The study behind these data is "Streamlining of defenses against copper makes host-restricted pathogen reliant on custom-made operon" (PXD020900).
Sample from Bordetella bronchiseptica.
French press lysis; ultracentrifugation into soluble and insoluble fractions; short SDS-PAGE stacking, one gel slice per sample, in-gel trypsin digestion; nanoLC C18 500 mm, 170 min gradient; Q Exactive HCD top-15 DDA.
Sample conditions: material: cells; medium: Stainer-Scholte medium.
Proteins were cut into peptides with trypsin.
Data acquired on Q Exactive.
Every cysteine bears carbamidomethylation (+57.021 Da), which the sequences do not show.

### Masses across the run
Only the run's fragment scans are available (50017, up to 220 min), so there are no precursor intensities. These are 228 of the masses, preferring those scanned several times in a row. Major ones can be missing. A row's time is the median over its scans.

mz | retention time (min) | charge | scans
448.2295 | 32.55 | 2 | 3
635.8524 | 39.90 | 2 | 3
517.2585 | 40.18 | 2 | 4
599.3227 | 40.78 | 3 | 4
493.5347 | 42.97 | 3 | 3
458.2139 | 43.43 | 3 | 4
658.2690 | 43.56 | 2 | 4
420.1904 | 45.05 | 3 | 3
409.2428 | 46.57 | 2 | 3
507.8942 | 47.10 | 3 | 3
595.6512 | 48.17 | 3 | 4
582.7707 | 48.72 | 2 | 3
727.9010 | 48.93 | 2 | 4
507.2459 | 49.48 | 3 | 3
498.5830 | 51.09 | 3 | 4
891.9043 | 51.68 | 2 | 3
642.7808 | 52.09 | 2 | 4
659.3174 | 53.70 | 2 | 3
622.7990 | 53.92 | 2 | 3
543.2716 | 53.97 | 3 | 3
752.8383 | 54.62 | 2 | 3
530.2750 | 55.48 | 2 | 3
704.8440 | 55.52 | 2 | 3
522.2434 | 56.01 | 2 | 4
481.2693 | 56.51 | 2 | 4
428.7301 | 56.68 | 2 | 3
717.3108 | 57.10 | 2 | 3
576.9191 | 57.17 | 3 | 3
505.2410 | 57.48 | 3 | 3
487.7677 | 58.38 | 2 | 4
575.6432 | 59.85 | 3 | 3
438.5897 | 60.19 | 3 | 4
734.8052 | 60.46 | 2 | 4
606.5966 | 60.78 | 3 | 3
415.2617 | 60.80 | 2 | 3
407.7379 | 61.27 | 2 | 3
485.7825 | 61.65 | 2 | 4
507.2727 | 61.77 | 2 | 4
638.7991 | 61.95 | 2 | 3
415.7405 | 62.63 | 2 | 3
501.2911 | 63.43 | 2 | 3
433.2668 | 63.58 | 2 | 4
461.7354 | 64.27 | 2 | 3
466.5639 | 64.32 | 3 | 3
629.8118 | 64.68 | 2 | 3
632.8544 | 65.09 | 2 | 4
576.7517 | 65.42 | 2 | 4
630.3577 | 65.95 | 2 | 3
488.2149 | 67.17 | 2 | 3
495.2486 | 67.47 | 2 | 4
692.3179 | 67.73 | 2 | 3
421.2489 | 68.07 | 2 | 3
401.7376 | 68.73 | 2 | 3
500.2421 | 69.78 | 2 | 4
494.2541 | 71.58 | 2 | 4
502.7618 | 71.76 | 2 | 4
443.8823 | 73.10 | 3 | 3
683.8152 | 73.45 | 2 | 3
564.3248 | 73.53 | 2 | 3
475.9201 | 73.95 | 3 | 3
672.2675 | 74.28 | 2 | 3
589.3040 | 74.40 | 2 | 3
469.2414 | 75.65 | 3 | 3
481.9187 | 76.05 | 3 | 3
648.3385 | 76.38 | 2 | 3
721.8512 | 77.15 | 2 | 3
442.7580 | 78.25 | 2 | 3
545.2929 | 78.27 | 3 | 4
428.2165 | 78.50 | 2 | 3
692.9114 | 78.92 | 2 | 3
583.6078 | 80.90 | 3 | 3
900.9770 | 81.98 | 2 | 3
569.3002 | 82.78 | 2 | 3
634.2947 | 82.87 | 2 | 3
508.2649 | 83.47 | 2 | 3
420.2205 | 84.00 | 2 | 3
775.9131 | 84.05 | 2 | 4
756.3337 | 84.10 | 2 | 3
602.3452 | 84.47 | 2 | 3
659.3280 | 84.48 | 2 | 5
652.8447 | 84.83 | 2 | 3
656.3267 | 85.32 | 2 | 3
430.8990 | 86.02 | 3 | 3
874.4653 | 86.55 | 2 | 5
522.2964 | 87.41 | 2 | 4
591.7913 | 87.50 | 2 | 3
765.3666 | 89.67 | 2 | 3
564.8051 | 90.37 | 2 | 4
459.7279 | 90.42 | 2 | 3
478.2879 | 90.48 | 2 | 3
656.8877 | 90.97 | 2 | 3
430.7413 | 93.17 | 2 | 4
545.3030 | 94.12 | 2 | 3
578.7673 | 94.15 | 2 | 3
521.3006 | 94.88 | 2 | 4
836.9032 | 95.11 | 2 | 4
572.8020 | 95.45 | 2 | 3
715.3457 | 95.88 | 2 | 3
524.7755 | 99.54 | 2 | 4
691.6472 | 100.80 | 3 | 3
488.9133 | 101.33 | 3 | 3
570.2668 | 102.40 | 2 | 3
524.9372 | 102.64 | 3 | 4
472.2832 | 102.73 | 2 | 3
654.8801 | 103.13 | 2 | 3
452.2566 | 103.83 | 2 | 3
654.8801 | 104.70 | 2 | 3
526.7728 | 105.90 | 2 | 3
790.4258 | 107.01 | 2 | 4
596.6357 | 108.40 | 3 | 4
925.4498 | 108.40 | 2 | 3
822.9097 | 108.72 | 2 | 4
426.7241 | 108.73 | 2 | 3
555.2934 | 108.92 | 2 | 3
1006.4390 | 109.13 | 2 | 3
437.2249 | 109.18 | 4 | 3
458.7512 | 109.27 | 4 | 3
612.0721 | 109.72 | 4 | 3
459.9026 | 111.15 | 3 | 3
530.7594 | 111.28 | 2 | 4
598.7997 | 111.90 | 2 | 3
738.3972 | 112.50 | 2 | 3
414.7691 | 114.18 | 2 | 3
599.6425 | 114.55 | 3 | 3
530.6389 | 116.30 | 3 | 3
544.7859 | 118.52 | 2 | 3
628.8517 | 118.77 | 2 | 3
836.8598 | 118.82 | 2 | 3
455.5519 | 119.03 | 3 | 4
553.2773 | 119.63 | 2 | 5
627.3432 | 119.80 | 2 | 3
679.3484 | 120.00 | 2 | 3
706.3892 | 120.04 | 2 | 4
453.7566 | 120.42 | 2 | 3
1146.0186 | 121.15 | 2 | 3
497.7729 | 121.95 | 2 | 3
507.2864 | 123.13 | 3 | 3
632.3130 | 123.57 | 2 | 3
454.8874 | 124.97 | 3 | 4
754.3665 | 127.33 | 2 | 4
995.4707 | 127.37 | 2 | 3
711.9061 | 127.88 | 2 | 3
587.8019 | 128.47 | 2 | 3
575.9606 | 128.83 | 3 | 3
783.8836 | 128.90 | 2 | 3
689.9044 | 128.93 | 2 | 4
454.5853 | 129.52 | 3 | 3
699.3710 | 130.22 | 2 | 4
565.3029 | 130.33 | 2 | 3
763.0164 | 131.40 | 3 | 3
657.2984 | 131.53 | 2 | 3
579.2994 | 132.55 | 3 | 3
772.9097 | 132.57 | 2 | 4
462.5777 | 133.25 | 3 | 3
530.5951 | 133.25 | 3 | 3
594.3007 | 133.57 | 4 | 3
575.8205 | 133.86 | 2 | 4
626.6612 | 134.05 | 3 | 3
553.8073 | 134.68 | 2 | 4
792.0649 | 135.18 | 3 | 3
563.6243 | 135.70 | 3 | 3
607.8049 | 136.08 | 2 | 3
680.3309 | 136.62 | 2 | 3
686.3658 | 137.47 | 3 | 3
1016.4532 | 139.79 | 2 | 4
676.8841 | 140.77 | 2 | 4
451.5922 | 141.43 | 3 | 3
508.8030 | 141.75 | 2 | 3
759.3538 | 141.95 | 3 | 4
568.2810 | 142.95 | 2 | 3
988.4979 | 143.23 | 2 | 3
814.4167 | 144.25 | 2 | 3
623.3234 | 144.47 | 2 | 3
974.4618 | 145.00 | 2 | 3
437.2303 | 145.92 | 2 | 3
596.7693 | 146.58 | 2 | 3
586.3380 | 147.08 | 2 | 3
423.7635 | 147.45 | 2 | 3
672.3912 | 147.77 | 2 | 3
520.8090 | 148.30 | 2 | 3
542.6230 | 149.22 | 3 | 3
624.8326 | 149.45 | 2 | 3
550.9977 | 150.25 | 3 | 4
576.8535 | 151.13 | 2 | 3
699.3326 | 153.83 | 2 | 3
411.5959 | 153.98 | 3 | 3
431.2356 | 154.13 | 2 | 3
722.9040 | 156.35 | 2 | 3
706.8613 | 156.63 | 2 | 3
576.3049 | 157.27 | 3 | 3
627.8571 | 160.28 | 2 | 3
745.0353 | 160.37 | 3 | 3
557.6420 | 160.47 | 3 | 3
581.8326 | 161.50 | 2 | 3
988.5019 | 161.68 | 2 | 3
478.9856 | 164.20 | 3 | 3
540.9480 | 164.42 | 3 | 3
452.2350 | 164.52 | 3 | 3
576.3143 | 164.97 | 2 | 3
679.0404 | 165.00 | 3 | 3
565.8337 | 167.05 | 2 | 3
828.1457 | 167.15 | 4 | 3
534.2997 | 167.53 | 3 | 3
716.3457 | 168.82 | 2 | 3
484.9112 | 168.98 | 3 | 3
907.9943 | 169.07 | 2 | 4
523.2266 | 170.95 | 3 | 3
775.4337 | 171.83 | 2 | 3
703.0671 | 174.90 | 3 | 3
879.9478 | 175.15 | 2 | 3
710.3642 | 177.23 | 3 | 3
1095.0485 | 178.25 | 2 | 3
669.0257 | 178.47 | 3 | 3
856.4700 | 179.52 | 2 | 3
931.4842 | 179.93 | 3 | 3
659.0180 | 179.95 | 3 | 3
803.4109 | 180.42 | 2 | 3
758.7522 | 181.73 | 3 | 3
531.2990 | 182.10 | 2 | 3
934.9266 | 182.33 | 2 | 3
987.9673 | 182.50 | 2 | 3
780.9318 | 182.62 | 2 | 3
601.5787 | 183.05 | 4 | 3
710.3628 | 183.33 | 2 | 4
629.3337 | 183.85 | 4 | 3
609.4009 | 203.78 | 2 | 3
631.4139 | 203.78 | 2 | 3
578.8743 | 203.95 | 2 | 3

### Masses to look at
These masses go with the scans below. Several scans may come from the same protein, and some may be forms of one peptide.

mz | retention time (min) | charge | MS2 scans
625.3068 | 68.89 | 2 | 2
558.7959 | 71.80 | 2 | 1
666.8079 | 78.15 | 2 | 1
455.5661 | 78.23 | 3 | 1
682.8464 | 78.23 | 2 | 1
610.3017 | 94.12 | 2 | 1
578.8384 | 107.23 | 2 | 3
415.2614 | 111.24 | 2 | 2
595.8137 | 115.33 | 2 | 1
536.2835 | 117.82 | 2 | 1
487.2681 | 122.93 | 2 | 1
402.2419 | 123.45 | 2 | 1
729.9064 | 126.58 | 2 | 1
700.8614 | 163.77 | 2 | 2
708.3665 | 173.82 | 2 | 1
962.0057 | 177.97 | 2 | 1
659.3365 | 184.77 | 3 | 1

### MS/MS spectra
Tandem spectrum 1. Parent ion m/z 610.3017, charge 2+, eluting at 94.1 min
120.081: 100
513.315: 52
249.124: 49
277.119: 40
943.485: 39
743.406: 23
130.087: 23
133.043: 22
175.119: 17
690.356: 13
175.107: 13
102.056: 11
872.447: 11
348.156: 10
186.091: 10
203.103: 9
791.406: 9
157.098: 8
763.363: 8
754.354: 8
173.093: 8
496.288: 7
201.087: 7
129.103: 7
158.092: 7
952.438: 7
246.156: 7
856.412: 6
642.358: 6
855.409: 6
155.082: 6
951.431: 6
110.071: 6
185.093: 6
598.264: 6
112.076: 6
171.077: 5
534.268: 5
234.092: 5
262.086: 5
Explained peaks:
mz,ion
175.119,y_1
246.156,y_2
513.315,y_5
642.358,y_6
743.406,y_7
872.447,y_8
943.485,y_9
277.119,b_2
348.156,b_3
158.092,y_1-NH3
496.288,y_5-NH3
249.124,a_2
155.082,internal-PG
173.093,internal-EA-CO
201.087,internal-EA
102.056,imm(E)
120.081,imm(F)
Rank 1: FEAETEPGLAR
Match probability: 99%

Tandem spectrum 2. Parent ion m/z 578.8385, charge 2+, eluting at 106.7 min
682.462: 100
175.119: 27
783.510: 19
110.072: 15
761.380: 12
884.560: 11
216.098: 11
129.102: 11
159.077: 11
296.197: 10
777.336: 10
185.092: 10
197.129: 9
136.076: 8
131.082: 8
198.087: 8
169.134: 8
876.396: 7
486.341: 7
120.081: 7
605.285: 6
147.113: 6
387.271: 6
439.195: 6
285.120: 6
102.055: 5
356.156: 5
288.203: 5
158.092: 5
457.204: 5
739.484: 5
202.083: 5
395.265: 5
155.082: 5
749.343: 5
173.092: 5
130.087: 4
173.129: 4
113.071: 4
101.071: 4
Explained peaks:
mz,ion
175.119,y_1
288.203,y_2
387.271,y_3
486.341,y_4
682.462,y_6
783.510,y_7
884.560,y_8
159.077,b_2
158.092,y_1-NH3
356.156,b_4-H2O
457.204,b_5-H2O
131.082,a_2
169.134,internal-PV-CO
197.129,internal-PV
198.087,internal-NT-H2O
202.083,internal-SN
216.098,internal-NT
296.197,internal-PVV
395.265,internal-PVVV
Rank 1: ASNTTPVVVLR
Match probability: 99%

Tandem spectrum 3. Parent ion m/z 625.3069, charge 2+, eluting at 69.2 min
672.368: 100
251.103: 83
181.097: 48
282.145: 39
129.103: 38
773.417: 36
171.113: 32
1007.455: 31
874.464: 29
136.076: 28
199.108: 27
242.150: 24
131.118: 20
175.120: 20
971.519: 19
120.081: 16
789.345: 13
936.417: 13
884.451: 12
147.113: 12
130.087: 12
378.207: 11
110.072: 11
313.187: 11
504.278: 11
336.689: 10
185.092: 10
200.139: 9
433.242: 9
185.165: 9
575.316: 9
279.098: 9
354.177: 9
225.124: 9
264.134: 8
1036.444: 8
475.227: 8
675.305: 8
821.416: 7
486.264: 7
Explained peaks:
mz,ion
147.113,y_1
433.242,y_4
504.278,y_5
575.316,y_6
672.368,y_7
336.689,y_7++
773.417,y_8
874.464,y_9
971.519,y_10
486.264,y_10++
279.098,b_2
675.305,b_6
129.103,y_1-H2O
130.087,y_1-NH3
200.139,y_2-H2O
378.207,y_8-H2O++
251.103,a_2
171.113,internal-PT-CO
181.097,internal-PT-H2O
199.108,internal-PT
354.177,internal-PAAN
136.076,imm(Y)
Rank 1: DYPTTPAANTAK
Match probability: 99%
Looks chimeric with: IQAFNAENGER (2+), giving y_1 175.120, b_2 242.150, b_3 313.187, y_4 475.227, y_7 789.345, y_8 936.417, y_9 1007.455

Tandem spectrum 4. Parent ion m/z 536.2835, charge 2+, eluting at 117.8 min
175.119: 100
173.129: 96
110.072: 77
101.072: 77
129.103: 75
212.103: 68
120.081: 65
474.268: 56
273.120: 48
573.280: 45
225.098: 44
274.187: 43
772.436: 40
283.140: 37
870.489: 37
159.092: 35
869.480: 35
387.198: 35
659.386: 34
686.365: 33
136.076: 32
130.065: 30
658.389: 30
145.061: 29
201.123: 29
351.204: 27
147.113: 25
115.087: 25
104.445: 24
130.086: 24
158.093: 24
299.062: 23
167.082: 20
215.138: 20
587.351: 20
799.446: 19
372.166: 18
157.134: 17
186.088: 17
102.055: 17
Explained peaks:
mz,ion
175.119,y_1
387.198,y_3
573.280,y_4
686.365,y_5
799.446,y_6
145.061,b_2
273.120,b_3
158.093,y_1-NH3
101.072,imm(Q)
159.092,imm(W)
Rank 1: SGQIIWPDR
Match probability: 99%
Looks chimeric with: SLPNAIAEVR (2+), giving b_2 201.123, y_2 274.187, y_4 474.268, y_5 587.351, y_6 658.389, y_7 772.436, y_8 869.480

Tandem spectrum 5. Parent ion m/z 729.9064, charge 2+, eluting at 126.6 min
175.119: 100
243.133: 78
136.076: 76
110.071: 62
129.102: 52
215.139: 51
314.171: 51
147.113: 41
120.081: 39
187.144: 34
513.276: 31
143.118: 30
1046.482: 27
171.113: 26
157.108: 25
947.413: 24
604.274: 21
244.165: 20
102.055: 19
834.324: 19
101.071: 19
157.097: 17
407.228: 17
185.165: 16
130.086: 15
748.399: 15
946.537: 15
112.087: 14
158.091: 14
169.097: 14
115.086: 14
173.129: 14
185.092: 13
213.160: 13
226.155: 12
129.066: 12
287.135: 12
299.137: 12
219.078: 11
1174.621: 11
Explained peaks:
mz,ion
175.119,y_1
748.399,y_6
946.537,y_8
513.276,b_4
157.108,y_1-H2O
158.091,y_1-NH3
287.135,y_2-NH3
314.171,internal-DVV
101.071,imm(Q)
102.055,imm(E)
112.087,imm(R-NH3)
136.076,imm(Y)
Rank 1: RQLDVVPAYIER
Match probability: 70%

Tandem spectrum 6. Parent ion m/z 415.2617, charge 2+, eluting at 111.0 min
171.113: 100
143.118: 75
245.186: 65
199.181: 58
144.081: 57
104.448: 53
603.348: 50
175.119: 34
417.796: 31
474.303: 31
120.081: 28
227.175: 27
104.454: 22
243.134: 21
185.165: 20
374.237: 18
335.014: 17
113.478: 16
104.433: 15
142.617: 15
Explained peaks:
mz,ion
175.119,y_1
474.303,y_4
603.348,y_5
227.175,b_2
199.181,a_2
Rank 1: LLEIVSR
Match probability: 95%

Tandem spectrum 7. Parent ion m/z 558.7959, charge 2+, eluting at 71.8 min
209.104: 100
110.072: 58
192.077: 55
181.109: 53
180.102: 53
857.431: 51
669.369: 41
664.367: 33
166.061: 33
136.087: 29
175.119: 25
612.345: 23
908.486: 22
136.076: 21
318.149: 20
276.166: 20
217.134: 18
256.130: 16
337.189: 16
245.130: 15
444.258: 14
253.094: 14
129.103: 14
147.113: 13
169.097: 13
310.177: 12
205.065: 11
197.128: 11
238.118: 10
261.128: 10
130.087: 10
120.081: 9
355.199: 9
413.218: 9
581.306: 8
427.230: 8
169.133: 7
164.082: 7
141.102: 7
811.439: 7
Explained peaks:
mz,ion
147.113,y_1
310.177,y_2
664.367,y_6
811.439,y_7
908.486,y_8
209.104,b_2
129.103,y_1-H2O
130.087,y_1-NH3
181.109,a_2
238.118,internal-PAS-H2O
256.130,internal-PAS
355.199,internal-PASV
413.218,internal-PFPA
110.072,imm(H)
120.081,imm(F)
136.076,imm(Y)
Rank 1: AHPFPASVYK
Match probability: 99%
Looks chimeric with: IM[Oxidation]GMGPAPATR (2+), giving y_1 175.119, b_2 261.128, y_2 276.166, b_3 318.149, y_4 444.258, y_6 612.345, y_7 669.369, y_9 857.431

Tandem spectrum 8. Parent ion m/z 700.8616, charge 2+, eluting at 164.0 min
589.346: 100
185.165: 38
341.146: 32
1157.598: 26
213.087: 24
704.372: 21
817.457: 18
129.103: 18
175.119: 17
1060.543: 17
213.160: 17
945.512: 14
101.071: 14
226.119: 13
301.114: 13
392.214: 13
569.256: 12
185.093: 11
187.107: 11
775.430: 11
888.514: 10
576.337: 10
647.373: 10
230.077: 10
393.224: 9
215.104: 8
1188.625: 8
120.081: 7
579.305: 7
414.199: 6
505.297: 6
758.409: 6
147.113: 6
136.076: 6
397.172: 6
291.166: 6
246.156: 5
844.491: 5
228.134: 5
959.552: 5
Explained peaks:
mz,ion
175.119,y_1
246.156,y_2
393.224,y_3
589.346,y_5
704.372,y_6
817.457,y_7
945.512,y_8
1060.543,y_9
1157.598,y_10
579.305,y_10++
226.119,b_3-H2O
185.093,internal-PD-CO
187.107,internal-SV
213.087,internal-PD
341.146,internal-PDQ
569.256,internal-PDQLD
101.071,imm(Q)
120.081,imm(F)
Rank 1: GSVPDQLDPVFAR
Match probability: 99%
Looks chimeric with: VLNDALQAALTGSK (2+), giving y_1 147.113, b_2 213.160, y_3 291.166, y_4 392.214, y_5 505.297, y_6 576.337, y_7 647.373, y_8 775.430, y_9 888.514, y_10 959.552, y_12 1188.625

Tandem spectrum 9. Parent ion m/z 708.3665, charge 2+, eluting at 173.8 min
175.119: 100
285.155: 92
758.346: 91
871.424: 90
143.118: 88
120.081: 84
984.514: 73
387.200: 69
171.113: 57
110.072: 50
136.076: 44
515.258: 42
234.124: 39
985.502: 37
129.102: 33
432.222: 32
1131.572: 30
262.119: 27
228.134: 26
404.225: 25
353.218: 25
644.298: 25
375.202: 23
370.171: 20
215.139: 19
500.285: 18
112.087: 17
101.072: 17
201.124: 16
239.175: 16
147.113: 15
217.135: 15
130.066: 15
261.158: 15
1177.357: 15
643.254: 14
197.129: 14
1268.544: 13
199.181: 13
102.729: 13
Explained peaks:
mz,ion
175.119,y_1
387.200,y_3
515.258,y_4
644.298,y_5
758.346,y_6
871.424,y_7
984.514,y_8
1131.572,y_9
171.113,b_2
285.155,b_3
432.222,b_4
370.171,y_3-NH3
143.118,a_2
228.134,internal-LN
234.124,internal-NF-CO
261.158,internal-FL
262.119,internal-NF
375.202,internal-LNF
101.072,imm(Q)
112.087,imm(R-NH3)
120.081,imm(F)
Rank 1: GLNFLLNEQPDR
Match probability: 99%

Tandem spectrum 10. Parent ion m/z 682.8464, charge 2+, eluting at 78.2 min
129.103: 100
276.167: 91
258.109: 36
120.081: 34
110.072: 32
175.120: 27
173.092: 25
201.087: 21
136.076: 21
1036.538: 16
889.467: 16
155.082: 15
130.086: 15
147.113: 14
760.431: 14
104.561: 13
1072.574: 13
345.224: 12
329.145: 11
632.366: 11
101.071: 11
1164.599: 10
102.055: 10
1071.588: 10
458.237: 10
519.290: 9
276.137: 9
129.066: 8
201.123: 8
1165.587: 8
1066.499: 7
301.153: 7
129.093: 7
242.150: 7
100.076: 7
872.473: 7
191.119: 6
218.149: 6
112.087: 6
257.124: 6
Explained peaks:
mz,ion
175.120,y_1
276.167,y_2
519.290,y_4
632.366,y_5
760.431,y_6
889.467,y_7
1036.538,y_8
1164.599,y_10
201.087,b_2
258.109,b_3
329.145,b_4
173.092,a_2
301.153,a_4
129.066,internal-GA
242.150,internal-QL
276.137,internal-GAF
101.071,imm(Q)
102.055,imm(E)
112.087,imm(R-NH3)
120.081,imm(F)
Rank 1: AEGAFEQLKDTR
Match probability: 99%

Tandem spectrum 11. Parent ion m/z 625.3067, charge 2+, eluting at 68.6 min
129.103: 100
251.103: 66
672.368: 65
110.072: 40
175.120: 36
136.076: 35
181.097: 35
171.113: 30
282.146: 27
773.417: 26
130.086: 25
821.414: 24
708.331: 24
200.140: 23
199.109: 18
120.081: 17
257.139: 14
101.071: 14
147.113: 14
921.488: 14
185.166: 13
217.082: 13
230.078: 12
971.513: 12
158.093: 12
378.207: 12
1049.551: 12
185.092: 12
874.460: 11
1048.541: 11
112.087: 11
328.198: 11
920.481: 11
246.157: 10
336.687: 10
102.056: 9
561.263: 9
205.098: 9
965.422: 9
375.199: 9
The same precursor as scan 3. Shared peaks include that scan's y_1, y_7, y_7++, y_8, y_9 and y_10.
Explained peaks:
mz,ion
147.113,y_1
672.368,y_7
336.687,y_7++
773.417,y_8
874.460,y_9
971.513,y_10
129.103,y_1-H2O
130.086,y_1-NH3
200.140,y_2-H2O
378.207,y_8-H2O++
251.103,a_2
136.076,imm(Y)
Rank 1: DYPTTPAANTAK
Match probability: 90%

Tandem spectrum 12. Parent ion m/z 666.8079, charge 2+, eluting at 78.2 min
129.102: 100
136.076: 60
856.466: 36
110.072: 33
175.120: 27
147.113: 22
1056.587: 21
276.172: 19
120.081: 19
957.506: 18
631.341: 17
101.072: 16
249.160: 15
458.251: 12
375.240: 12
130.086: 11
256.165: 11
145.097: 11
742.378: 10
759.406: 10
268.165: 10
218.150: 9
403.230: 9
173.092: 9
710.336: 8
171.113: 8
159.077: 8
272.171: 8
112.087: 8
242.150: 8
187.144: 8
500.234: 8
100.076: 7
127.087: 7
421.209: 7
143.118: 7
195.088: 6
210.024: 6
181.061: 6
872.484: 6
Explained peaks:
mz,ion
175.120,y_1
272.171,y_2
458.251,y_3
710.336,y_5
249.160,a_2
110.072,imm(H)
112.087,imm(R-NH3)
136.076,imm(Y)
Rank 1: IYESEHDWPR as its M+1 isotope
Match probability: 55%

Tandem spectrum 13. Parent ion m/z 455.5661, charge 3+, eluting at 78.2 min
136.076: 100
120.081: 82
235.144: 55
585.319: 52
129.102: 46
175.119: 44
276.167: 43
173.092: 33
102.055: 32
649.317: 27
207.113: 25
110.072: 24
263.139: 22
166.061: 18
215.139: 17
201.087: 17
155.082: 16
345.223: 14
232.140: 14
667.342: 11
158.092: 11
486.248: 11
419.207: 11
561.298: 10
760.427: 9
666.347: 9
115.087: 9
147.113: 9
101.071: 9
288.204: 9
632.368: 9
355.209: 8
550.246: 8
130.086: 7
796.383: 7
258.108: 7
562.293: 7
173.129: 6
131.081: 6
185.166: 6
The same neutral mass as scan 10, at another charge and at about the same time. Recurring here: scan 10's b_2, b_3, y_1, y_2, y_5 and y_6.
Explained peaks:
mz,ion
175.119,y_1
276.167,y_2
632.368,y_5
760.427,y_6
201.087,b_2
258.108,b_3
158.092,y_1-NH3
173.092,a_2
101.071,imm(Q)
102.055,imm(E)
120.081,imm(F)
Rank 1: AEGAFEQLKDTR
Match probability: 99%

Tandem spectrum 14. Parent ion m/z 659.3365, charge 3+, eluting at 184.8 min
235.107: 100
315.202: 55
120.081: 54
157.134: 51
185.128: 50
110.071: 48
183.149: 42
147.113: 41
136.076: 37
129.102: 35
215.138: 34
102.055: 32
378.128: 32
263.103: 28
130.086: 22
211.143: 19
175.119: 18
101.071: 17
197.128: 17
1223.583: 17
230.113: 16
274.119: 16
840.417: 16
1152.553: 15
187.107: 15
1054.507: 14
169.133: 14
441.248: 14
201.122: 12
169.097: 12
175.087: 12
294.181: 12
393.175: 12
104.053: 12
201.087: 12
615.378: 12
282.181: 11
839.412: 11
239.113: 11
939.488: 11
Explained peaks:
mz,ion
147.113,y_1
294.181,y_2
441.248,y_3
1152.553,y_10
1223.583,y_11
185.128,b_2
129.102,y_1-H2O
130.086,y_1-NH3
157.134,a_2
230.113,internal-TGA
282.181,internal-APL
102.055,imm(E)
104.053,imm(M)
110.071,imm(H)
120.081,imm(F)
Rank 1: LAETGAPLAGEMSGHIFFK
Match probability: 90%

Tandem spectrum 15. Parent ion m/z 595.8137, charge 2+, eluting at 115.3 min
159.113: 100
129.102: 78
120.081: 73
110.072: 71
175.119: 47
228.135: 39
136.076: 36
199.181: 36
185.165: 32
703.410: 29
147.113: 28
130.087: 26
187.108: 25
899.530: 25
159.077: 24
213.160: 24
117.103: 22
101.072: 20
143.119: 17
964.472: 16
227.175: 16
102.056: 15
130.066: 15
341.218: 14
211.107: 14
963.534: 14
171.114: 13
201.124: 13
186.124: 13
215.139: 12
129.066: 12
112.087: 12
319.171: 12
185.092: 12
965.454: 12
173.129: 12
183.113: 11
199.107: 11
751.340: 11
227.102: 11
Explained peaks:
mz,ion
175.119,y_1
751.340,y_7
227.175,b_2
341.218,b_3
199.181,a_2
112.087,imm(R-NH3)
Rank 1: LINVDTGAMTR
Match probability: 55%

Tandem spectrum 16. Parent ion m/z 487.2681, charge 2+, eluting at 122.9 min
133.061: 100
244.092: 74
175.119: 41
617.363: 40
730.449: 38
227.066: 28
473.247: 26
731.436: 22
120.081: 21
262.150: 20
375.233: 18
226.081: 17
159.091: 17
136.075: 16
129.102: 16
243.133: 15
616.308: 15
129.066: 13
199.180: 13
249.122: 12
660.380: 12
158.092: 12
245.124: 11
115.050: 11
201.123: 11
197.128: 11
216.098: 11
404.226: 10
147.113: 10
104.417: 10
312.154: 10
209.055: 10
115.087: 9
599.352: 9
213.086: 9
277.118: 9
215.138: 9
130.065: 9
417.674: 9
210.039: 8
Explained peaks:
mz,ion
175.119,y_1
262.150,y_2
375.233,y_3
617.363,y_5
730.449,y_6
244.092,b_2
158.092,y_1-NH3
245.124,y_2-NH3
599.352,y_5-H2O
226.081,b_2-H2O
227.066,b_2-NH3
216.098,a_2
201.123,internal-IS
215.138,internal-LE-CO
243.133,internal-LE
Rank 1: DQLELISR
Match probability: 95%

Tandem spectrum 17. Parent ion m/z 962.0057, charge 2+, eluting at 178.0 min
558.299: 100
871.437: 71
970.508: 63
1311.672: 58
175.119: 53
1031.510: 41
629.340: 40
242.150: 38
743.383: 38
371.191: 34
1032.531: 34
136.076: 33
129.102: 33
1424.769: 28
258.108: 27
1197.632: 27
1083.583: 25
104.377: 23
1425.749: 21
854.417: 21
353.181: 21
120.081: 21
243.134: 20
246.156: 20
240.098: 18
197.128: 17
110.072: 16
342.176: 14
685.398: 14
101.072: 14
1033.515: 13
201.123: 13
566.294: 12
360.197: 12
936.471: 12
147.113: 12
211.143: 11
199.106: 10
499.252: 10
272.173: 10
Explained peaks:
mz,ion
175.119,y_1
246.156,y_2
360.197,y_3
558.299,y_5
629.340,y_6
743.383,y_7
871.437,y_8
970.508,y_9
1083.583,y_10
1197.632,y_11
1311.672,y_12
1424.769,y_13
242.150,b_3
371.191,b_4
499.252,b_5
854.417,y_8-NH3
353.181,b_4-H2O
936.471,b_9-NH3
101.072,a_2
199.106,internal-PT
240.098,internal-EQ-H2O
243.134,internal-IE
258.108,internal-EQ
342.176,internal-LNN
Rank 1: GAIEQLNNLVQNAPTNAR
Match probability: 99%

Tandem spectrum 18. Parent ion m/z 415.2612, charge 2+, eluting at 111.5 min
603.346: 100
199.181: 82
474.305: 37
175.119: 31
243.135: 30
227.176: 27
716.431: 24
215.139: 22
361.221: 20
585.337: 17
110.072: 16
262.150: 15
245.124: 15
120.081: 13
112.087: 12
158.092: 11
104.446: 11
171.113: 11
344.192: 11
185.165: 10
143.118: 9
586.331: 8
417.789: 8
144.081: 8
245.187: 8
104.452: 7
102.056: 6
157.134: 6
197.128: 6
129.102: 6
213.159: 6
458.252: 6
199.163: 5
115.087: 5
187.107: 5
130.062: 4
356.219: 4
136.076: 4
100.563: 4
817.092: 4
Same precursor as scan 6. The peaks in common include that scan's b_2, y_1, y_4 and y_5.
Explained peaks:
mz,ion
175.119,y_1
262.150,y_2
361.221,y_3
474.305,y_4
603.346,y_5
716.431,y_6
227.176,b_2
356.219,b_3
158.092,y_1-NH3
245.124,y_2-NH3
344.192,y_3-NH3
585.337,y_5-H2O
199.181,a_2
185.165,internal-IV-CO
187.107,internal-VS
213.159,internal-IV
215.139,internal-LE-CO
243.135,internal-LE
102.056,imm(E)
112.087,imm(R-NH3)
Rank 1: LLEIVSR
Match probability: 99%

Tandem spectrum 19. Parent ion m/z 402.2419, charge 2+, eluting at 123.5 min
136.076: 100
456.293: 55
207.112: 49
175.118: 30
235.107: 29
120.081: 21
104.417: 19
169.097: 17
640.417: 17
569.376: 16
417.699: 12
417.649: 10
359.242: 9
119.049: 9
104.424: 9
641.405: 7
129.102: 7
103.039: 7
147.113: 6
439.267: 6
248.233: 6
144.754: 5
Explained peaks:
mz,ion
175.118,y_1
359.242,y_3
456.293,y_4
569.376,y_5
640.417,y_6
235.107,b_2
439.267,y_4-NH3
207.112,a_2
169.097,internal-PA
136.076,imm(Y)
Rank 1: YALPALR
Match probability: 99%

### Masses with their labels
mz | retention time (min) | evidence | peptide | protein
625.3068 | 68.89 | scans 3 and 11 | DYPTTPAANTAK | cpoB
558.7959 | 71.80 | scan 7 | AHPFPASVYK | algC
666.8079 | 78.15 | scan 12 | IYESEHDWPR as its M+1 isotope (uncertain) | lapB, if the peptide is right
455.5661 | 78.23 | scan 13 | AEGAFEQLKDTR | lapB
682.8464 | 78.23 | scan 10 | AEGAFEQLKDTR | lapB
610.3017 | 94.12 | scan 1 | FEAETEPGLAR | algC
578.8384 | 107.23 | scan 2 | ASNTTPVVVLR | algC
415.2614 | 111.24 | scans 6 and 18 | LLEIVSR | algC
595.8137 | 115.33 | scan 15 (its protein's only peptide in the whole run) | LINVDTGAMTR (uncertain) | MarR family protein (A0ABR4RD25), if the peptide is right (rests on one peptide)
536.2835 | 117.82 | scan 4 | SGQIIWPDR | algC
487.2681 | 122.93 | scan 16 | DQLELISR | cpoB
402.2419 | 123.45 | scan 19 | YALPALR | lapB
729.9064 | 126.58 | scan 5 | RQLDVVPAYIER (uncertain) | algC, if the peptide is right
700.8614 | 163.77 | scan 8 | GSVPDQLDPVFAR | algC
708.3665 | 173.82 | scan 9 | GLNFLLNEQPDR | lapB
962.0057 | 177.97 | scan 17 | GAIEQLNNLVQNAPTNAR | cpoB
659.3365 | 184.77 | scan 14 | LAETGAPLAGEMSGHIFFK | algC

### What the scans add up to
- Scans 1, 2, 4, 6, 7, 8, 14 and 18: 7 peptides of Phosphomannomutase/phosphoglucomutase (algC, A0ABR4RN27). These scans cover residues 2-11, 17-29, 251-259, 312-330, 346-352 and 419-440 of its 460 residues. Scan 5 may belong here too.
- Scans 3, 11, 16 and 17: 3 peptides of Cell division coordinator CpoB (cpoB, A0ABR4RHQ8). These scans cover residues 75-82, 163-180 and 211-222 of its 229 residues.
- Scans 9, 10, 13 and 19: 3 peptides of Lipopolysaccharide assembly protein B (lapB, A0ABR4R9P1). These scans cover residues 43-54 and 127-145 of its 407 residues. Scan 12 may belong here too.